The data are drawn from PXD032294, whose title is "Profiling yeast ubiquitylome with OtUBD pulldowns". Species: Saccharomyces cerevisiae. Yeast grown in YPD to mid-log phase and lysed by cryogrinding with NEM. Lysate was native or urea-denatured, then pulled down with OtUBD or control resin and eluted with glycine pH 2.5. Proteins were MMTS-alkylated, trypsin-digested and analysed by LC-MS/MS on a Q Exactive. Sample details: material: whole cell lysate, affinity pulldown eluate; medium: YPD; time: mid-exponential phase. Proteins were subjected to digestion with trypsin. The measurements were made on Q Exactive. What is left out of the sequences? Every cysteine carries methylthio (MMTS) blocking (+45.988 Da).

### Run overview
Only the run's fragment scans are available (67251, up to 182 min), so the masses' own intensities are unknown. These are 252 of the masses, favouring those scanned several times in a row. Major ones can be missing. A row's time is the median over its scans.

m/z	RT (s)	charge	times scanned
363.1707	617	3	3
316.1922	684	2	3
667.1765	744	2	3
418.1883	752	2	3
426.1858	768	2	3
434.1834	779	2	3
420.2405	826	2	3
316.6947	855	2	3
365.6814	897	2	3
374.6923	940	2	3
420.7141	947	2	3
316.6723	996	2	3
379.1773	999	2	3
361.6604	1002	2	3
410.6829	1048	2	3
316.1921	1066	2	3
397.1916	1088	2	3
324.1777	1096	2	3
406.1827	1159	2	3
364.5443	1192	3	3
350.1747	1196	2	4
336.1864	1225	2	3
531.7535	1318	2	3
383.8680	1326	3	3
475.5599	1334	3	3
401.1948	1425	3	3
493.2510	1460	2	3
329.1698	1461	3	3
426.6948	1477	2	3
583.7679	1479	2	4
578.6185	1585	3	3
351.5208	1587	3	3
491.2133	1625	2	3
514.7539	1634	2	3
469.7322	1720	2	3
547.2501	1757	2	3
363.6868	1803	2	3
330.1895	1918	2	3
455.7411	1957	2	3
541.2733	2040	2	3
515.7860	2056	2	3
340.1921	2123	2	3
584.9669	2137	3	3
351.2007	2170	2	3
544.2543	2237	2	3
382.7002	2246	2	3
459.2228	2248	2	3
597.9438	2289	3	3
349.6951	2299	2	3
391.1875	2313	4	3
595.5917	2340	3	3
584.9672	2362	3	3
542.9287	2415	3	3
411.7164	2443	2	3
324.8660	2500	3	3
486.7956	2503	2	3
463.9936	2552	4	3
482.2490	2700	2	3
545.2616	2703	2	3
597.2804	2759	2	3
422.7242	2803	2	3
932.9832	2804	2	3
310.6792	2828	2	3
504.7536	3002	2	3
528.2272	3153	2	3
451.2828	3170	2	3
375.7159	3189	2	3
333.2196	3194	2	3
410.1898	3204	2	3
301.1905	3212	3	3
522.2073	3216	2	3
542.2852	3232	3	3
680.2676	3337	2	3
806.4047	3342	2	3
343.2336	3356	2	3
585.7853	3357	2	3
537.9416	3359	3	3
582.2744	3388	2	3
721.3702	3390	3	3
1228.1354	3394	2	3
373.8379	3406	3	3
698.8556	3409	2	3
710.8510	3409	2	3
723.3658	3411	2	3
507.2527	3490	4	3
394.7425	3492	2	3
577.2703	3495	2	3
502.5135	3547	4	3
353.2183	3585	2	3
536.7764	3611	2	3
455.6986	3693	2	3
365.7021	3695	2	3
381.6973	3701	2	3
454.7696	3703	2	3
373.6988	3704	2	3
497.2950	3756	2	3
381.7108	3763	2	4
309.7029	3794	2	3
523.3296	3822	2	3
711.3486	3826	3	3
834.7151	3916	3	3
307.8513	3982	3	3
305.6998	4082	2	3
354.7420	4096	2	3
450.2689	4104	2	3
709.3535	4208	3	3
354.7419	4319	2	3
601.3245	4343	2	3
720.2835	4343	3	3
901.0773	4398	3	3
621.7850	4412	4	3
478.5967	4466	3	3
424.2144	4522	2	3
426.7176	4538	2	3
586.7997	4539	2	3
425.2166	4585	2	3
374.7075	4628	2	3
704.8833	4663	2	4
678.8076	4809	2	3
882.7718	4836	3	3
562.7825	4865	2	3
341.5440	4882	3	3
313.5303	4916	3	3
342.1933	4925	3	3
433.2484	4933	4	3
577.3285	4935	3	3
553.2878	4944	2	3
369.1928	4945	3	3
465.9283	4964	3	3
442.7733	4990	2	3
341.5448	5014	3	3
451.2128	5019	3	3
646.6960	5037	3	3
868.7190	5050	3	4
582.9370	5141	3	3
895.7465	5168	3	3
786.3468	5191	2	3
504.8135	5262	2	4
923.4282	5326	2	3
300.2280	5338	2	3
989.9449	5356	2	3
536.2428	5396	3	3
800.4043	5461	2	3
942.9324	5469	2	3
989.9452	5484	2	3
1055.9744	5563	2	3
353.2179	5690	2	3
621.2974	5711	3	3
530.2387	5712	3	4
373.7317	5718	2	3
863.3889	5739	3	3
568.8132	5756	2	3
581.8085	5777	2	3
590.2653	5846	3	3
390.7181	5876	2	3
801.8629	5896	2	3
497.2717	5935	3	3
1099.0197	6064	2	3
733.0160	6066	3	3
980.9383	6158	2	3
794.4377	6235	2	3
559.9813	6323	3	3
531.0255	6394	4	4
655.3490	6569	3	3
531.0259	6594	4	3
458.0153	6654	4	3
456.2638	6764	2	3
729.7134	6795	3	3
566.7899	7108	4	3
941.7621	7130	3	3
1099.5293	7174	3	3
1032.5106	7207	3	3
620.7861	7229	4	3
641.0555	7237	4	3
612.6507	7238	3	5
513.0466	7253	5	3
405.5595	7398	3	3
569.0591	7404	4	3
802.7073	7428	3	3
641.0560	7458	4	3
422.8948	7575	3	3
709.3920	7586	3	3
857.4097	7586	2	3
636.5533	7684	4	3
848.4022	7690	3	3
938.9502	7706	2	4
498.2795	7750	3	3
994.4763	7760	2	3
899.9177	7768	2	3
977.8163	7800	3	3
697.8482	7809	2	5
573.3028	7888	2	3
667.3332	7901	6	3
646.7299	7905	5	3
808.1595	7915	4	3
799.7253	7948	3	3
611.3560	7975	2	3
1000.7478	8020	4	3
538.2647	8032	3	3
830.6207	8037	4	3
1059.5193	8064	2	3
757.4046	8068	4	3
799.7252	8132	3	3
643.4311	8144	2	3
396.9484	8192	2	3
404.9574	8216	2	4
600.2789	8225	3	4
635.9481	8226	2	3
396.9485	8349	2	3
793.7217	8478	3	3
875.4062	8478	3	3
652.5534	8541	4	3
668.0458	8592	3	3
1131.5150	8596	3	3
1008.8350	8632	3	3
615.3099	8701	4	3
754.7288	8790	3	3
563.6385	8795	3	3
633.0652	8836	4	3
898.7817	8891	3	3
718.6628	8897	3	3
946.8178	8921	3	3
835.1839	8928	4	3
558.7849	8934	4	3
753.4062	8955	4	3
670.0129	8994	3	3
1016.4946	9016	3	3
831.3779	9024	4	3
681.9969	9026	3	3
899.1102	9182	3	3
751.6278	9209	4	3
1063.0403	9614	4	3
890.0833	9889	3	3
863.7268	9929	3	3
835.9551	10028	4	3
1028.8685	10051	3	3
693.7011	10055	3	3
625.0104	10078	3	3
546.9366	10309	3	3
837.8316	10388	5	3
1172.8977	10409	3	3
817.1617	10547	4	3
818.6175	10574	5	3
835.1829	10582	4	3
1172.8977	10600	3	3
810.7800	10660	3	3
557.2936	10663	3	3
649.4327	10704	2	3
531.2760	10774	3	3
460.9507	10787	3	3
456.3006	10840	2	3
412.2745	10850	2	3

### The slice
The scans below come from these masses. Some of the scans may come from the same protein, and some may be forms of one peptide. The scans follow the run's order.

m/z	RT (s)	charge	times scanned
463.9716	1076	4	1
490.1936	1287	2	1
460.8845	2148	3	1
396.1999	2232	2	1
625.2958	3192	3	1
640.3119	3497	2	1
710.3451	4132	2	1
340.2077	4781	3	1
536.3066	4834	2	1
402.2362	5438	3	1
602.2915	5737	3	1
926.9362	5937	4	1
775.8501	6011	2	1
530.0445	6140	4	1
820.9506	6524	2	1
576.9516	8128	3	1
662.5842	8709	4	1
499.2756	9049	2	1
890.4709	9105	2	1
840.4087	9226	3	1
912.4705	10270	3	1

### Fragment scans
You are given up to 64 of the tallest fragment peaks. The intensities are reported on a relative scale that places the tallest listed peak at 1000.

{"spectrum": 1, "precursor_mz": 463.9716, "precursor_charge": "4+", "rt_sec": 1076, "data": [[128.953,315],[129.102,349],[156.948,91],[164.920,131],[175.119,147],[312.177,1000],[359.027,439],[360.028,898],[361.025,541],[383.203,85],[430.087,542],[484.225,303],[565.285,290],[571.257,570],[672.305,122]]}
Assigned peaks: 175.119 is y1, 312.177 is y2, 484.225 is y4, 571.257 is y5, 672.305 is y6, 565.285 is b5, 383.203 is b7^2
Peptide: AKNNHISASGNSTSGDHR (fairly high)
Protein: Low affinity vacuolar monovalent cation/H(+) antiporter (VNX1, P42839)

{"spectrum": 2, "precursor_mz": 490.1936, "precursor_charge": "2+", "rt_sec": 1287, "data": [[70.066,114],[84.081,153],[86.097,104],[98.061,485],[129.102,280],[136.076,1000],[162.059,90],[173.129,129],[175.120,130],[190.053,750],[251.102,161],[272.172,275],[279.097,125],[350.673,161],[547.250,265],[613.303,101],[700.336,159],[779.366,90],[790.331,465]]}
Assigned peaks: 175.120 is y1, 547.250 is y4, 790.331 is y6, 190.053 is b1, 162.059 is a1
Peptide: [Acetyl]-M[Oxidation]DQENER (fairly high)
Protein: DNA-directed RNA polymerases I, II, and III subunit RPABC1 (RPB5, P20434)

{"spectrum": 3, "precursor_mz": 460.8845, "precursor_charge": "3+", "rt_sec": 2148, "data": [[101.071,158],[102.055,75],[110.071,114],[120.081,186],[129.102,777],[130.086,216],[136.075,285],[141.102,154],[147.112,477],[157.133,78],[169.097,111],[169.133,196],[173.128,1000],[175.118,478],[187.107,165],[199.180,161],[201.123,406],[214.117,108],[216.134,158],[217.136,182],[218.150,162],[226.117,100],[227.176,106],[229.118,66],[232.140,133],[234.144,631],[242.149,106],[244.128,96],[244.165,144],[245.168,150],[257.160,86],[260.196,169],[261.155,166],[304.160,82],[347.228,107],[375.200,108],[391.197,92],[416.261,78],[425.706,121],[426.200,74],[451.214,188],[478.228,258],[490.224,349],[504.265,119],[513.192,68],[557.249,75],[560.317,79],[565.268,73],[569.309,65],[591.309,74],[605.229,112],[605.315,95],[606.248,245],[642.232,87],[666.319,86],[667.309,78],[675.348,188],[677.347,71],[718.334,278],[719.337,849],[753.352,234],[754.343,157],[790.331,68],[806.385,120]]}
Assigned peaks: 147.112 is y1, 261.155 is y2, 490.224 is y4, 790.331 is y7, 244.128 is b2, 478.228 is b4, 591.309 is b5, 129.102 is y1-H2O, 130.086 is y1-NH3, 226.117 is b2-H2O, 216.134 is a2, 101.071 is imm Q, 136.075 is imm Y
Peptide: DKYALDGQNDNK (high)
Protein: Protein transport protein SEC39 (SEC39, Q12745)

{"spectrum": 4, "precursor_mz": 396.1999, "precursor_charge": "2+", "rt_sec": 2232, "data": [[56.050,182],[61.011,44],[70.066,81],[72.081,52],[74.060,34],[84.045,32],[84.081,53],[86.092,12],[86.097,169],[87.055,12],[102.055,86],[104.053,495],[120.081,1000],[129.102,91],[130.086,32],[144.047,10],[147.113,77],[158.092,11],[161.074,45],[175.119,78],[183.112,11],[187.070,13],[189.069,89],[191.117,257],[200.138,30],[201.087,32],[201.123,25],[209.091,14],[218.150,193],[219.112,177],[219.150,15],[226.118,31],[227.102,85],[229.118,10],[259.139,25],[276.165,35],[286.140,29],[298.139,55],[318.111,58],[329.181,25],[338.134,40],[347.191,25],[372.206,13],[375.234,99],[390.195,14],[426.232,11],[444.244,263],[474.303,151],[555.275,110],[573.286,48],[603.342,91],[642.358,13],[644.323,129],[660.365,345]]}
Assigned peaks: 147.113 is y1, 218.150 is y2, 347.191 is y3, 444.244 is y4, 573.286 is y5, 644.323 is y6, 219.112 is b2, 129.102 is y1-H2O, 130.086 is y1-NH3, 200.138 is y2-H2O, 201.123 is y2-NH3, 329.181 is y3-H2O, 426.232 is y4-H2O, 555.275 is y5-H2O, 191.117 is a2, 201.087 is int(AE), 209.091 is int(EP-H2O), 227.102 is int(EP), 298.139 is int(AEP), 70.066 is imm P, 84.045 is imm E-H2O, 84.081 is imm K-NH3, 102.055 is imm E, 120.081 is imm F
Peptide: FAEPEAK (high)
Protein: Eukaryotic peptide chain release factor subunit 1 (SUP45, P12385)
Another precursor seems to contribute: MGEVVTR [z=2] - 175.119 is y1, 189.069 is b2, 276.165 is y2, 318.111 is b3, 375.234 is y3, 474.303 is y4, 603.342 is y5, 660.365 is y6

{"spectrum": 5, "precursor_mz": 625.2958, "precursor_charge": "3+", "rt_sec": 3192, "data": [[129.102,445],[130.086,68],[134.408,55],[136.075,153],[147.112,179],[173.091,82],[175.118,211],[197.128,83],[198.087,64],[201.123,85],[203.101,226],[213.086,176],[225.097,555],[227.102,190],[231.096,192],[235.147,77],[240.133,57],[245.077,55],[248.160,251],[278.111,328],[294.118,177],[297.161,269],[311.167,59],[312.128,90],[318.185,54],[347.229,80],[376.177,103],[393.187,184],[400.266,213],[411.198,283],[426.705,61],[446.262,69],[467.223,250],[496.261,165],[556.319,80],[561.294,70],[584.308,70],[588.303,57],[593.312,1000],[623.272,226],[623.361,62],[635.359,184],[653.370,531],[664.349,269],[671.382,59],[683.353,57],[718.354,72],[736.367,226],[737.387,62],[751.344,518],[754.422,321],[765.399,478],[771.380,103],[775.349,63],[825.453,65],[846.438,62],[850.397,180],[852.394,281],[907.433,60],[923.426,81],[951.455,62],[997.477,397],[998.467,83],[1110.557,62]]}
Assigned peaks: 175.118 is y1, 400.266 is y3, 751.344 is y6, 376.177 is y6^2, 852.394 is y7, 426.705 is y7^2, 923.426 is y8, 225.097 is b2, 312.128 is b3, 411.198 is b4, 623.272 is b6, 736.367 is b7, 850.397 is b8, 951.455 is b9, 235.147 is y4-H3PO4^2, 556.319 is y5-H3PO4, 653.370 is y6-H3PO4, 754.422 is y7-H3PO4, 825.453 is y8-H3PO4, 683.353 is y13-H3PO4^2, 294.118 is b3-H2O, 393.187 is b4-H2O, 718.354 is b7-H2O, 467.223 is b9-H2O^2, 173.091 is int(TA), 197.128 is int(VP), 213.086 is int(PD)
Peptide: SHSVPDLNTATPSS[Phospho]PKR (fairly high)
Protein: Low affinity vacuolar monovalent cation/H(+) antiporter (VNX1, P42839)

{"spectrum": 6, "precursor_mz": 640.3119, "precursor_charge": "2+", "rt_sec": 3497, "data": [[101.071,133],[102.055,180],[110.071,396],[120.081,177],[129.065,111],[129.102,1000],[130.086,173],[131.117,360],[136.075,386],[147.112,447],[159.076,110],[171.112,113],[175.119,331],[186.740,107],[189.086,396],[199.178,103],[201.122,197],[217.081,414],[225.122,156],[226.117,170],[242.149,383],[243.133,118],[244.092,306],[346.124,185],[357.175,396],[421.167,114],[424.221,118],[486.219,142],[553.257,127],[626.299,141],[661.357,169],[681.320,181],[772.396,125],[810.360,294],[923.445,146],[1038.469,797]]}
Assigned peaks: 147.112 is y1, 424.221 is y3, 553.257 is y4, 681.320 is y5, 810.360 is y6, 923.445 is y7, 1038.469 is y8, 242.149 is b2, 357.175 is b3, 129.102 is y1-H2O, 130.086 is y1-NH3, 225.122 is b2-NH3, 421.167 is int(QEY), 486.219 is int(QDLE), 101.071 is imm Q, 102.055 is imm E, 136.075 is imm Y
Peptide: IQDLEQEYNK (high)
Protein: DNA polymerase eta (RAD30, Q04049)

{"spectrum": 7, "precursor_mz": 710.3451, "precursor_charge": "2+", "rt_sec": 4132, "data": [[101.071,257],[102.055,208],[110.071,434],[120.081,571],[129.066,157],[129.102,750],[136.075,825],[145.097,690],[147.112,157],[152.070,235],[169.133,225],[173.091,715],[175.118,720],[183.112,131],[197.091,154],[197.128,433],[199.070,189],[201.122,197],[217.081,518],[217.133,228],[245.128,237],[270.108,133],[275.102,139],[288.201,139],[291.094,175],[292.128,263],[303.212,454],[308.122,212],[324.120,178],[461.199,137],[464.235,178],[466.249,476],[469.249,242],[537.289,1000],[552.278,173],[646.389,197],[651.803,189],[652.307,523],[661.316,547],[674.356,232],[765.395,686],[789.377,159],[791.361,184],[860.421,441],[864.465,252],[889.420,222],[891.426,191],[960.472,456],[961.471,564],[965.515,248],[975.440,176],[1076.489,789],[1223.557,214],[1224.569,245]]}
Assigned peaks: 175.118 is y1, 674.356 is y6, 789.377 is y7, 860.421 is y8, 975.440 is y9, 1076.489 is y10, 1223.557 is y11, 197.128 is b2, 651.803 is y12-H2O^2, 652.307 is y12-NH3^2, 169.133 is a2, 461.199 is int(PFTD), 120.081 is imm F, 1224.569 is y11 13C
Peptide: VPFTDADGNTINR (high)
Protein: Ribonuclease Z (TRZ1, P36159)

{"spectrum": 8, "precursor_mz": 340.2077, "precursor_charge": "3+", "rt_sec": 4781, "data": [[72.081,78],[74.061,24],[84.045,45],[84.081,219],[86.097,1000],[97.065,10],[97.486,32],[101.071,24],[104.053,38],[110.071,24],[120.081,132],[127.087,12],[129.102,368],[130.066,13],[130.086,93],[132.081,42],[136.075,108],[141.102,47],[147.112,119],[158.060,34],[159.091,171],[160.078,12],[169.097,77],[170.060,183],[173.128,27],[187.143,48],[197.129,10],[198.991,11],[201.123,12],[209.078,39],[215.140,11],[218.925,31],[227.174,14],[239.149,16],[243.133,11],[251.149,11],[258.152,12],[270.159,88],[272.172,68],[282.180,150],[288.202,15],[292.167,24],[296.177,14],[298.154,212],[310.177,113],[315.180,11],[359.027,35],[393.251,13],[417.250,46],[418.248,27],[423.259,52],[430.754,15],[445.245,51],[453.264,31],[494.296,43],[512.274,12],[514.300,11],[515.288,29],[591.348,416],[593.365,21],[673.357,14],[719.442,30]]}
Assigned peaks: 147.112 is y1, 74.061 is y1^2, 310.177 is y2, 423.259 is y3, 494.296 is y4, 591.348 is y5, 296.177 is y5^2, 719.442 is y6, 453.264 is y7^2, 129.102 is y1-H2O, 130.086 is y1-NH3, 272.172 is a2, 141.102 is int(PA-CO), 169.097 is int(PA), 282.180 is int(PAL), 315.180 is int(WK), 445.245 is int(PALY), 84.081 is imm K-NH3, 86.097 is imm L/I, 136.075 is imm Y, 159.091 is imm W
Peptide: IWKPALYK (high)
Protein: Low affinity vacuolar monovalent cation/H(+) antiporter (VNX1, P42839)

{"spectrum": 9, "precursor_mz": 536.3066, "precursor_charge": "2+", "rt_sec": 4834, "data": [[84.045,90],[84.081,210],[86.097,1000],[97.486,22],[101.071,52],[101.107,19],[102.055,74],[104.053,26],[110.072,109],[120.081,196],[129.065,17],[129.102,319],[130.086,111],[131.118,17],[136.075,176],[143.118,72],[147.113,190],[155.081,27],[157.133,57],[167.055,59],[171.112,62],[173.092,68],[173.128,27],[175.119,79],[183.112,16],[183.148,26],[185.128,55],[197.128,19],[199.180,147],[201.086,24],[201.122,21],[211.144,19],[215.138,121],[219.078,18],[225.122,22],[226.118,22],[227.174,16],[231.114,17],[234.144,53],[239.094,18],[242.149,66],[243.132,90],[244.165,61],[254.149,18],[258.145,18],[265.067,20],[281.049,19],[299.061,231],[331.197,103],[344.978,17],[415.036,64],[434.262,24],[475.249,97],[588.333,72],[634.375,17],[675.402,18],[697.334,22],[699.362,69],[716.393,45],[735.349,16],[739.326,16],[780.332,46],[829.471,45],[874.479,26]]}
Assigned peaks: 147.113 is y1, 234.144 is y2, 331.197 is y3, 475.249 is y5, 588.333 is y6, 716.393 is y7, 829.471 is y8, 243.132 is b2, 129.102 is y1-H2O, 130.086 is y1-NH3, 699.362 is y7-NH3, 225.122 is b2-H2O, 102.055 is a1, 215.138 is a2, 143.118 is int(LG-CO), 171.112 is int(LG), 199.180 is int(LI-CO), 227.174 is int(LI), 242.149 is int(IQ), 258.145 is int(LGS), 84.045 is imm E-H2O, 84.081 is imm K-NH3, 86.097 is imm L/I, 101.071 is imm Q, 101.107 is imm K
Peptide: ELIQLGSPSK (high)
Protein: DNA polymerase eta (RAD30, Q04049)

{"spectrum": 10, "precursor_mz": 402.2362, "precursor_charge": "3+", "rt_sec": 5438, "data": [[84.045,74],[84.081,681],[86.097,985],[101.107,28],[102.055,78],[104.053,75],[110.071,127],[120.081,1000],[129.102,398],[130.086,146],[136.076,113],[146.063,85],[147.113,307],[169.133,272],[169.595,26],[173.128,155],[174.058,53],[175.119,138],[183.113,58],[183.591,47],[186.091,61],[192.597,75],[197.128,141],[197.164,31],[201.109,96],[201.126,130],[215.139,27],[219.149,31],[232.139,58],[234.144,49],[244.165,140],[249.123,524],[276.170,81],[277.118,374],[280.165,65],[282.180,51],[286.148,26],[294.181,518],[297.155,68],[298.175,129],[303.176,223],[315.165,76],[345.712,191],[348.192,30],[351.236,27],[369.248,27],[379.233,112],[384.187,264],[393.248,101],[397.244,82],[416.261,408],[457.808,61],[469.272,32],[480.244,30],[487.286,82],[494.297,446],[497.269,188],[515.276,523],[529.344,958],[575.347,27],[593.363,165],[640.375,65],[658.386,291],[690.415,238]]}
Assigned peaks: 147.113 is y1, 294.181 is y2, 393.248 is y3, 197.128 is y3^2, 494.297 is y4, 593.363 is y5, 690.415 is y6, 345.712 is y6^2, 315.165 is b3, 515.276 is b5, 129.102 is y1-H2O, 130.086 is y1-NH3, 276.170 is y2-H2O, 575.347 is y5-H2O, 183.113 is b2-NH3, 297.155 is b3-H2O, 384.187 is b4-H2O, 192.597 is b4-H2O^2, 497.269 is b5-H2O, 101.107 is a1, 487.286 is a5, 280.165 is int(SLP-H2O), 298.175 is int(SLP), 348.192 is int(TVF), 397.244 is int(SLPV), 84.081 is imm K-NH3, 86.097 is imm L/I, 120.081 is imm F
Peptide: KADSLPVTVFK (high)
Protein: Cytoplasmic export protein 1 (CEX1, Q12453)

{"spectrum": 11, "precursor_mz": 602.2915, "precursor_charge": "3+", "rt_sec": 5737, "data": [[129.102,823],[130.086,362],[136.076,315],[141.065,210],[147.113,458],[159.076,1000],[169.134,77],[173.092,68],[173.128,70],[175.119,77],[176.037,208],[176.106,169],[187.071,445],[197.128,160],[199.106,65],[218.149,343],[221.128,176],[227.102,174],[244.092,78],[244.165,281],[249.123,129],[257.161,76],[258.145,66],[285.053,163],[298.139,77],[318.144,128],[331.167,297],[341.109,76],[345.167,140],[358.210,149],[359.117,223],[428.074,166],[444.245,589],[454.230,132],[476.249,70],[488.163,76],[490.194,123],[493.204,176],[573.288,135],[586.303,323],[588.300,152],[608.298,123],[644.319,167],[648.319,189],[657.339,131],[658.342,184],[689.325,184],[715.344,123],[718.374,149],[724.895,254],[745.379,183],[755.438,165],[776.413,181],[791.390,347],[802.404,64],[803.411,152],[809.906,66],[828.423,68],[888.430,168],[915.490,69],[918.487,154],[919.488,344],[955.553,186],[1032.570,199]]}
Against scan 4, this peptide measures about 1013.47 Da heavier. Recurring here: scan 4's y1, y2, y4, y5 and y6.
Assigned peaks: 147.113 is y1, 218.149 is y2, 444.245 is y4, 573.288 is y5, 644.319 is y6, 791.390 is y7, 919.488 is y8, 1032.570 is y9, 745.379 is y13^2, 809.906 is y14^2, 187.071 is b2, 129.102 is y1-H2O, 130.086 is y1-NH3, 159.076 is a2, 298.139 is int(AEP), 341.109 is int(EDN-H2O), 359.117 is int(EDN), 476.249 is int(KFAE), 488.163 is int(EDNE)
Peptide: DAEDNEVIKFAEPEAK (high)
Protein: Eukaryotic peptide chain release factor subunit 1 (SUP45, P12385)

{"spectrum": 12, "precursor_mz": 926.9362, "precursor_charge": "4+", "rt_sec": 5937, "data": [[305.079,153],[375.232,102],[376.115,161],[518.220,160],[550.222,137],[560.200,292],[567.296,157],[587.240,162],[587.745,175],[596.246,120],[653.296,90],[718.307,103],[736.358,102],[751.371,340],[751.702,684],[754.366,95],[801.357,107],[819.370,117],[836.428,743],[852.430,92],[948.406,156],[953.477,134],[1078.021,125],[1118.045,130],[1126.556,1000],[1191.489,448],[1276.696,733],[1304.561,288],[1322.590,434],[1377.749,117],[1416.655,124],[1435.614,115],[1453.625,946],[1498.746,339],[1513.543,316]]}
Assigned peaks: 375.232 is y3, 836.428 is y7, 1498.746 is y13, 1078.021 is y20^2, 1126.556 is y21^2, 751.371 is y21^3, 550.222 is b5, 718.307 is b7, 819.370 is b8, 948.406 is b9, 518.220 is b10^2, 1322.590 is b13, 1453.625 is b14, 1118.045 is y21-NH3^2, 801.357 is b8-H2O, 1191.489 is b12-H2O, 596.246 is b12-H2O^2, 1304.561 is b13-H2O, 1435.614 is b14-H2O, 751.702 is y21^3 13C
Peptide: EDHPAPATESSSLMPPANTTATPLNSNHPSYNSIR (fairly high)
Protein: Low affinity vacuolar monovalent cation/H(+) antiporter (VNX1, P42839)

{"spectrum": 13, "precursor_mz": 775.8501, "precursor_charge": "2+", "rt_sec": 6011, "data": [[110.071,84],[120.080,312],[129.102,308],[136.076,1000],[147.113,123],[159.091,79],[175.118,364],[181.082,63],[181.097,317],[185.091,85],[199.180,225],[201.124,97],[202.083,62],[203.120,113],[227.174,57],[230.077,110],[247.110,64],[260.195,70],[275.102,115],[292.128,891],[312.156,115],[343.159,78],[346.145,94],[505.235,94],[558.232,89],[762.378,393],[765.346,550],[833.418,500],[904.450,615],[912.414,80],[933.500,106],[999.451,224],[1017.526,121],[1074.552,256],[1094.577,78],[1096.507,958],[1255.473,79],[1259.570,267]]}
Assigned peaks: 175.118 is y1, 765.346 is y6, 912.414 is y7, 999.451 is y8, 1096.507 is y9, 1259.570 is y10, 292.128 is b2, 275.102 is b2-NH3, 185.091 is int(PS), 120.080 is imm F, 136.076 is imm Y
Peptide: YQYPSFPQYSDR (high)
Protein: Actin-regulating kinase PRK1 (PRK1, P40494)

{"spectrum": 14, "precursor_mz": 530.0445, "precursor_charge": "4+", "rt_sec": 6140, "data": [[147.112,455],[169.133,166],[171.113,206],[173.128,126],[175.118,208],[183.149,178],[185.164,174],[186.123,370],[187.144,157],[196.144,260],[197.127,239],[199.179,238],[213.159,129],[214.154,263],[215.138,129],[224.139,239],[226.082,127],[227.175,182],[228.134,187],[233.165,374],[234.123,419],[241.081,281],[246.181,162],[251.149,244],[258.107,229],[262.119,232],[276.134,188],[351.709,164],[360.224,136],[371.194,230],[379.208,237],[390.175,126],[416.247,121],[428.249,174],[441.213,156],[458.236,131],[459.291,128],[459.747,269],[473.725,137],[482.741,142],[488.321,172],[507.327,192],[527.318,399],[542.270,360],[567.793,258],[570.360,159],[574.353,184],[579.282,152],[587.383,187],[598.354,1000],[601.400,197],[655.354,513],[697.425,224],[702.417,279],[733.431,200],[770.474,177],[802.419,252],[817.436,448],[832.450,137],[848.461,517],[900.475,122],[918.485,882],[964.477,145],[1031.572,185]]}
Assigned peaks: 147.112 is y1, 246.181 is y2, 360.224 is y3, 459.291 is y4, 587.383 is y5, 702.417 is y6, 351.709 is y6^2, 817.436 is y7, 918.485 is y8, 459.747 is y8^2, 1031.572 is y9, 428.249 is b4, 527.318 is b5, 598.354 is b6, 697.425 is b7, 570.360 is y5-NH3, 900.475 is y8-H2O, 371.194 is int(AEVA), 390.175 is int(QNF)
Peptide: KVAEVAVQNFITN[Deamidated]DKVNVK (high)
Protein: Eukaryotic peptide chain release factor subunit 1 (SUP45, P12385)

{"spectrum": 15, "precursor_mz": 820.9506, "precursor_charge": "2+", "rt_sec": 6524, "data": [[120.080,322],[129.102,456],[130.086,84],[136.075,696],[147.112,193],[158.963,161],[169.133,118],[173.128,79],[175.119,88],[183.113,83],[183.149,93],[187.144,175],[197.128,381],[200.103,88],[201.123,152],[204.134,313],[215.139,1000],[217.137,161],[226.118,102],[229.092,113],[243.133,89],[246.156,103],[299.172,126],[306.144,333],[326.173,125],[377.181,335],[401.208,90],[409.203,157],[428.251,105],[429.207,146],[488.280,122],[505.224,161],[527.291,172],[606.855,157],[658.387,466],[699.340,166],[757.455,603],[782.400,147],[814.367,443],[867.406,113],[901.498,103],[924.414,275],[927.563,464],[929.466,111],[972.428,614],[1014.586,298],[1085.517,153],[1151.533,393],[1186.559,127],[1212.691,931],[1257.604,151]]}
Assigned peaks: 147.112 is y1, 204.134 is y2, 488.280 is y5, 658.387 is y7, 757.455 is y8, 927.563 is y10, 1014.586 is y11, 1212.691 is y13, 606.855 is y13^2, 201.123 is b2, 429.207 is b4, 129.102 is y1-H2O, 130.086 is y1-NH3, 183.113 is b2-H2O, 173.128 is a2, 299.172 is int(LAN)
Peptide: ISNNPTSGIVGLANVGK (high)
Protein: Obg-like ATPase homolog (YLF2, P38746)

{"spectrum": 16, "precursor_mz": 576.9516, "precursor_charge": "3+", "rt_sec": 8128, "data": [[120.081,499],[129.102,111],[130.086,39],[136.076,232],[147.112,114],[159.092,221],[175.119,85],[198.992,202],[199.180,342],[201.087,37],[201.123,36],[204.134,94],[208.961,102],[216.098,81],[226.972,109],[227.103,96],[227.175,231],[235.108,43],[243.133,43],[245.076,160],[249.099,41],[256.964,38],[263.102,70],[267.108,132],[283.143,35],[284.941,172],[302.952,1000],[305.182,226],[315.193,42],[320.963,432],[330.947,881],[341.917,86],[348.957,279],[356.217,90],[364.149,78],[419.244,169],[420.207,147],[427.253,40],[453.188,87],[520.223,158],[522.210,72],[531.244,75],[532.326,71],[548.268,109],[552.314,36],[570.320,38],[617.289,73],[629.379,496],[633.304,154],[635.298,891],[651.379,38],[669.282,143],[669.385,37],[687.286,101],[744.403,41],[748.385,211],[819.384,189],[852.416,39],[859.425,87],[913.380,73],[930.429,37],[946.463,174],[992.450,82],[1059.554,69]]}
Assigned peaks: 147.112 is y1, 204.134 is y2, 305.182 is y3, 420.207 is y4, 548.268 is y5, 635.298 is y6, 748.385 is y7, 992.450 is y9, 227.175 is b2, 356.217 is b3, 427.253 is b4, 852.416 is b7, 129.102 is y1-H2O, 130.086 is y1-NH3, 531.244 is y5-NH3, 617.289 is y6-H2O, 199.180 is a2, 364.149 is int(EAY), 120.081 is imm F, 136.076 is imm Y
Peptide: LLEAYFDEISQDTGK (high)
Protein: Eukaryotic peptide chain release factor subunit 1 (SUP45, P12385)
Another precursor seems to contribute: EHWSFPEWIDEEK [z=3] - 267.108 is b2, 453.188 is b3, 520.223 is y4, 633.304 is y5, 687.286 is b5, 819.384 is y6, 913.380 is b7

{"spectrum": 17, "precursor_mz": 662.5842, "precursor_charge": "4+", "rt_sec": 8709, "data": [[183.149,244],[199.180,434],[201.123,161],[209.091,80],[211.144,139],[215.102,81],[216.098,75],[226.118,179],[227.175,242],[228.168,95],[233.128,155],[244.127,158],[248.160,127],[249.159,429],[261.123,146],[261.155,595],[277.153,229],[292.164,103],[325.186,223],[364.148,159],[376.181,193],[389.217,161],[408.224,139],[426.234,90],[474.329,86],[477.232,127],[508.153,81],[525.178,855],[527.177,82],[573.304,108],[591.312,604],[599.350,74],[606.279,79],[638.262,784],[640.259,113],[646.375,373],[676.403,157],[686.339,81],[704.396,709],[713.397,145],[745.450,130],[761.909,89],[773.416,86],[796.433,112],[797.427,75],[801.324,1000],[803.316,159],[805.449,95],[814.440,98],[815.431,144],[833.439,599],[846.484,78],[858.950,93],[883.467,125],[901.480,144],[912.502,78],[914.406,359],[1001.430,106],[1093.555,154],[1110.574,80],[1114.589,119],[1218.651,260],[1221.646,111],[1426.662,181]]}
Assigned peaks: 261.155 is y2, 376.181 is y3, 525.178 is y4, 638.262 is y5, 801.324 is y6, 914.406 is y7, 1426.662 is y12, 686.339 is y17^3, 228.168 is b2, 591.312 is b5, 704.396 is b6, 833.439 is b7, 1093.555 is b9, 1221.646 is b10, 773.416 is b13^2, 244.127 is y2-NH3, 508.153 is y4-NH3, 211.144 is b2-NH3, 573.304 is b5-H2O, 815.431 is b7-H2O, 858.950 is b15-NH3^2, 676.403 is a6, 201.123 is int(VT), 216.098 is int(NT), 233.128 is int(PY-CO), 249.159 is int(LY-CO), 261.123 is int(PY), 277.153 is int(LY), 292.164 is int(YK), 325.186 is int(PIN), 364.148 is int(TFD), 389.217 is int(PYK), 426.234 is int(PINT), 477.232 is int(TFDI), 599.350 is int(PYKPI), 713.397 is int(PYKPIN)
Peptide: KVTFDIEPYKPINTSLYLCDNK (high)
Protein: Eukaryotic peptide chain release factor subunit 1 (SUP45, P12385)

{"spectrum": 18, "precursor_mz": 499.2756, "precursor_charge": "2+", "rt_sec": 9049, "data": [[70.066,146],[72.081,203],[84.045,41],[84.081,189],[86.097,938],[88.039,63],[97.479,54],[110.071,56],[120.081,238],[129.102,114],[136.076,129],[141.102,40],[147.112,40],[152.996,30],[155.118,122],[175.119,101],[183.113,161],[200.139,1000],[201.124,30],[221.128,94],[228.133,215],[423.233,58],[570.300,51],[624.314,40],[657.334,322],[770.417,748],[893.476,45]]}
Assigned peaks: 175.119 is y1, 423.233 is y3, 570.300 is y4, 657.334 is y5, 770.417 is y6, 228.133 is b2, 200.139 is a2, 183.113 is int(LS-H2O), 201.124 is int(LS), 86.097 is imm L/I, 120.081 is imm F
Peptide: NILSFFTR (high)
Protein: DNA polymerase eta (RAD30, Q04049)

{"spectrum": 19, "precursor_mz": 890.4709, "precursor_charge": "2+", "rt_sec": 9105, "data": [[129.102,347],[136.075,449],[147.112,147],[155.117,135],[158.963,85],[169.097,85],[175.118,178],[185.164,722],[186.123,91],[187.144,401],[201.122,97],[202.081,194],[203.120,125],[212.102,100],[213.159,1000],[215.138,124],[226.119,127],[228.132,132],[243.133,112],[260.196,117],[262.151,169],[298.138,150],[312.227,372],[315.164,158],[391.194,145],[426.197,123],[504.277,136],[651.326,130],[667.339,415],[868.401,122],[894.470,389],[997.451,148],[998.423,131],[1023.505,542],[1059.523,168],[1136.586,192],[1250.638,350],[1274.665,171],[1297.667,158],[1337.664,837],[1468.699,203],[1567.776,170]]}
Assigned peaks: 175.118 is y1, 262.151 is y2, 391.194 is y3, 504.277 is y4, 667.339 is y5, 894.470 is y7, 1023.505 is y8, 1136.586 is y9, 1250.638 is y10, 1337.664 is y11, 1468.699 is y12, 1567.776 is y13, 213.159 is b2, 312.227 is b3, 185.164 is a2, 202.081 is int(SN), 215.138 is int(LE-CO), 228.132 is int(NL), 243.133 is int(LE), 315.164 is int(SNL), 136.075 is imm Y
Peptide: LVVMSNLENLYLESR (high)
Protein: Cytoplasmic export protein 1 (CEX1, Q12453)

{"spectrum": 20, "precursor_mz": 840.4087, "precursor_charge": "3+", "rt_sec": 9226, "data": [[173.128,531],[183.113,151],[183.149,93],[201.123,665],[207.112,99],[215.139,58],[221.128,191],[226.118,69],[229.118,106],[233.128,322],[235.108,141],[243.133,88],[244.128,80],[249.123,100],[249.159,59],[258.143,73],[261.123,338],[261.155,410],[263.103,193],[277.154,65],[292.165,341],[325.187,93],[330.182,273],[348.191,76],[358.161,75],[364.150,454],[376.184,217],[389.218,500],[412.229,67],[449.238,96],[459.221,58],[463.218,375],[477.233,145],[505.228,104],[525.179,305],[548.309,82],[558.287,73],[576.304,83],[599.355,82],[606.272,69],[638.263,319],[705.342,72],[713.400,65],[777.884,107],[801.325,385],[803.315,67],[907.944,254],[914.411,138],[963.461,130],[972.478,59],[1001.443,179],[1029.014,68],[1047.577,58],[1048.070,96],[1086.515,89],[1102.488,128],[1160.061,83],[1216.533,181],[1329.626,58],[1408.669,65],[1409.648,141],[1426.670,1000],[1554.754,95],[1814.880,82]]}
Against scan 17, this peptide measures about 128.10 Da lighter. Shared peaks include that scan's y2, y3, y4, y5, y6, y7 and y12. Moved by the same mass: scan 17's b5 to 463.218 (b4 here), b6 to 576.304 (b5 here), b7 to 705.342 (b6 here).
Assigned peaks: 261.155 is y2, 376.184 is y3, 525.179 is y4, 638.263 is y5, 801.325 is y6, 914.411 is y7, 1001.443 is y8, 1102.488 is y9, 1216.533 is y10, 1329.626 is y11, 1426.670 is y12, 1554.754 is y13, 777.884 is y13^2, 1814.880 is y15, 907.944 is y15^2, 1029.014 is y17^2, 1086.515 is y18^2, 1160.061 is y19^2, 201.123 is b2, 348.191 is b3, 463.218 is b4, 576.304 is b5, 705.342 is b6, 244.128 is y2-NH3, 1408.669 is y12-H2O, 1409.648 is y12-NH3, 963.461 is y16-H2O^2, 183.113 is b2-H2O, 330.182 is b3-H2O, 558.287 is b5-H2O, 173.128 is a2, 548.309 is a5, 215.139 is int(IE-CO), 221.128 is int(TF-CO), 229.118 is int(DI), 233.128 is int(PY-CO), 235.108 is int(FD-CO), 243.133 is int(IE), 249.123 is int(TF), 249.159 is int(LY-CO), 261.123 is int(PY), 263.103 is int(FD), 277.154 is int(LY), 292.165 is int(YK), 325.187 is int(PIN), 358.161 is int(DIE), 364.150 is int(TFD), 389.218 is int(PYK), 477.233 is int(TFDI), 505.228 is int(FDIE), 599.355 is int(PYKPI), 713.400 is int(PYKPIN)
Peptide: VTFDIEPYKPINTSLYLCDNK (high)
Protein: Eukaryotic peptide chain release factor subunit 1 (SUP45, P12385)

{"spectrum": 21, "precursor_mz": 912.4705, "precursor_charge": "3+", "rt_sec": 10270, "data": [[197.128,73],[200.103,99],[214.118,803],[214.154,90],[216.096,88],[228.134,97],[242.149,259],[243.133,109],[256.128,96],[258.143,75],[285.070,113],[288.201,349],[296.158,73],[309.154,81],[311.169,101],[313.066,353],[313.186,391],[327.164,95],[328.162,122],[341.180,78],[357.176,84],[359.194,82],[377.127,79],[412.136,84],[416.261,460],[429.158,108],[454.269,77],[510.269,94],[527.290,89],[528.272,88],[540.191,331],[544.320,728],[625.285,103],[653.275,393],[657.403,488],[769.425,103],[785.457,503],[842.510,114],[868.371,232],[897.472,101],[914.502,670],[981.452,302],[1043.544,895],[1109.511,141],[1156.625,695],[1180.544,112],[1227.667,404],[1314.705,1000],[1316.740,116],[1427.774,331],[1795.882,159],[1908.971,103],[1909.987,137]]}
Assigned peaks: 288.201 is y2, 416.261 is y3, 544.320 is y4, 657.403 is y5, 785.457 is y6, 914.502 is y7, 1043.544 is y8, 1156.625 is y9, 1227.667 is y10, 1314.705 is y11, 1427.774 is y12, 313.066 is b2, 412.136 is b3, 540.191 is b4, 653.275 is b5, 868.371 is b7, 981.452 is b8, 1109.511 is b9, 1180.544 is b10, 527.290 is y4-NH3, 897.472 is y7-NH3, 769.425 is y13-H2O^2, 285.070 is a2, 625.285 is a5, 200.103 is int(QA), 214.154 is int(QL-CO), 216.096 is int(SQ), 228.134 is int(VQ), 242.149 is int(QL), 243.133 is int(LE), 313.186 is int(IQA), 328.162 is int(QAQ), 377.127 is int(CVQ)
Peptide: YCVQLSQIQAQISALEEQLQQIR (high)
Protein: Keratin, type I cytoskeletal 10 (KRT10, P13645, Homo sapiens) (or a close relative), a common contaminant

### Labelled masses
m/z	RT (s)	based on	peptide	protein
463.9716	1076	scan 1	AKNNHISASGNSTSGDHR	VNX1
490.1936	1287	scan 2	[Acetyl]-M[Oxidation]DQENER	RPB5
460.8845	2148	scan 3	DKYALDGQNDNK	SEC39
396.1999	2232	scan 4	FAEPEAK	SUP45
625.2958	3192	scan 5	SHSVPDLNTATPSS[Phospho]PKR	VNX1
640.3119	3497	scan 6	IQDLEQEYNK	RAD30
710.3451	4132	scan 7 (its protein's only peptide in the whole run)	VPFTDADGNTINR	TRZ1 (rests on one peptide)
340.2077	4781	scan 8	IWKPALYK	VNX1
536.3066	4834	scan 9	ELIQLGSPSK	RAD30
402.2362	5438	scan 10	KADSLPVTVFK	CEX1
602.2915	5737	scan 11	DAEDNEVIKFAEPEAK	SUP45
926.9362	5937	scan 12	EDHPAPATESSSLMPPANTTATPLNSNHPSYNSIR	VNX1
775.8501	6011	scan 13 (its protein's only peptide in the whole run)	YQYPSFPQYSDR	PRK1 (rests on one peptide)
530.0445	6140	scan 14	KVAEVAVQNFITN[Deamidated]DKVNVK	SUP45
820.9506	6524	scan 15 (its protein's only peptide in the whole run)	ISNNPTSGIVGLANVGK	YLF2 (rests on one peptide)
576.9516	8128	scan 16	LLEAYFDEISQDTGK	SUP45
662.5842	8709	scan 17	KVTFDIEPYKPINTSLYLCDNK	SUP45
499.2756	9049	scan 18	NILSFFTR	RAD30
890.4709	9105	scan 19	LVVMSNLENLYLESR	CEX1
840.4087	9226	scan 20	VTFDIEPYKPINTSLYLCDNK	SUP45
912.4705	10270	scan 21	YCVQLSQIQAQISALEEQLQQIR	KRT10 of Homo sapiens (or a close relative), a contaminant

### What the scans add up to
- Scans 1, 5, 8 and 12: 4 peptides of Low affinity vacuolar monovalent cation/H(+) antiporter (VNX1, P42839). These scans cover residues 2-19, 108-124, 205-212 and 344-378 of its 908 residues.
- Scans 4, 11, 14, 16, 17 and 20: 6 peptides of Eukaryotic peptide chain release factor subunit 1 (SUP45, P12385). These scans cover residues 106-127, 201-219, 283-297 and 332-347 of its 437 residues.
- Scans 6, 9 and 18: 3 peptides of DNA polymerase eta (RAD30, Q04049). These scans cover residues 8-17, 427-436 and 623-630 of its 632 residues.
- Scans 10 and 19: 2 peptides of Cytoplasmic export protein 1 (CEX1, Q12453). These scans cover residues 38-48 and 263-277 of its 761 residues.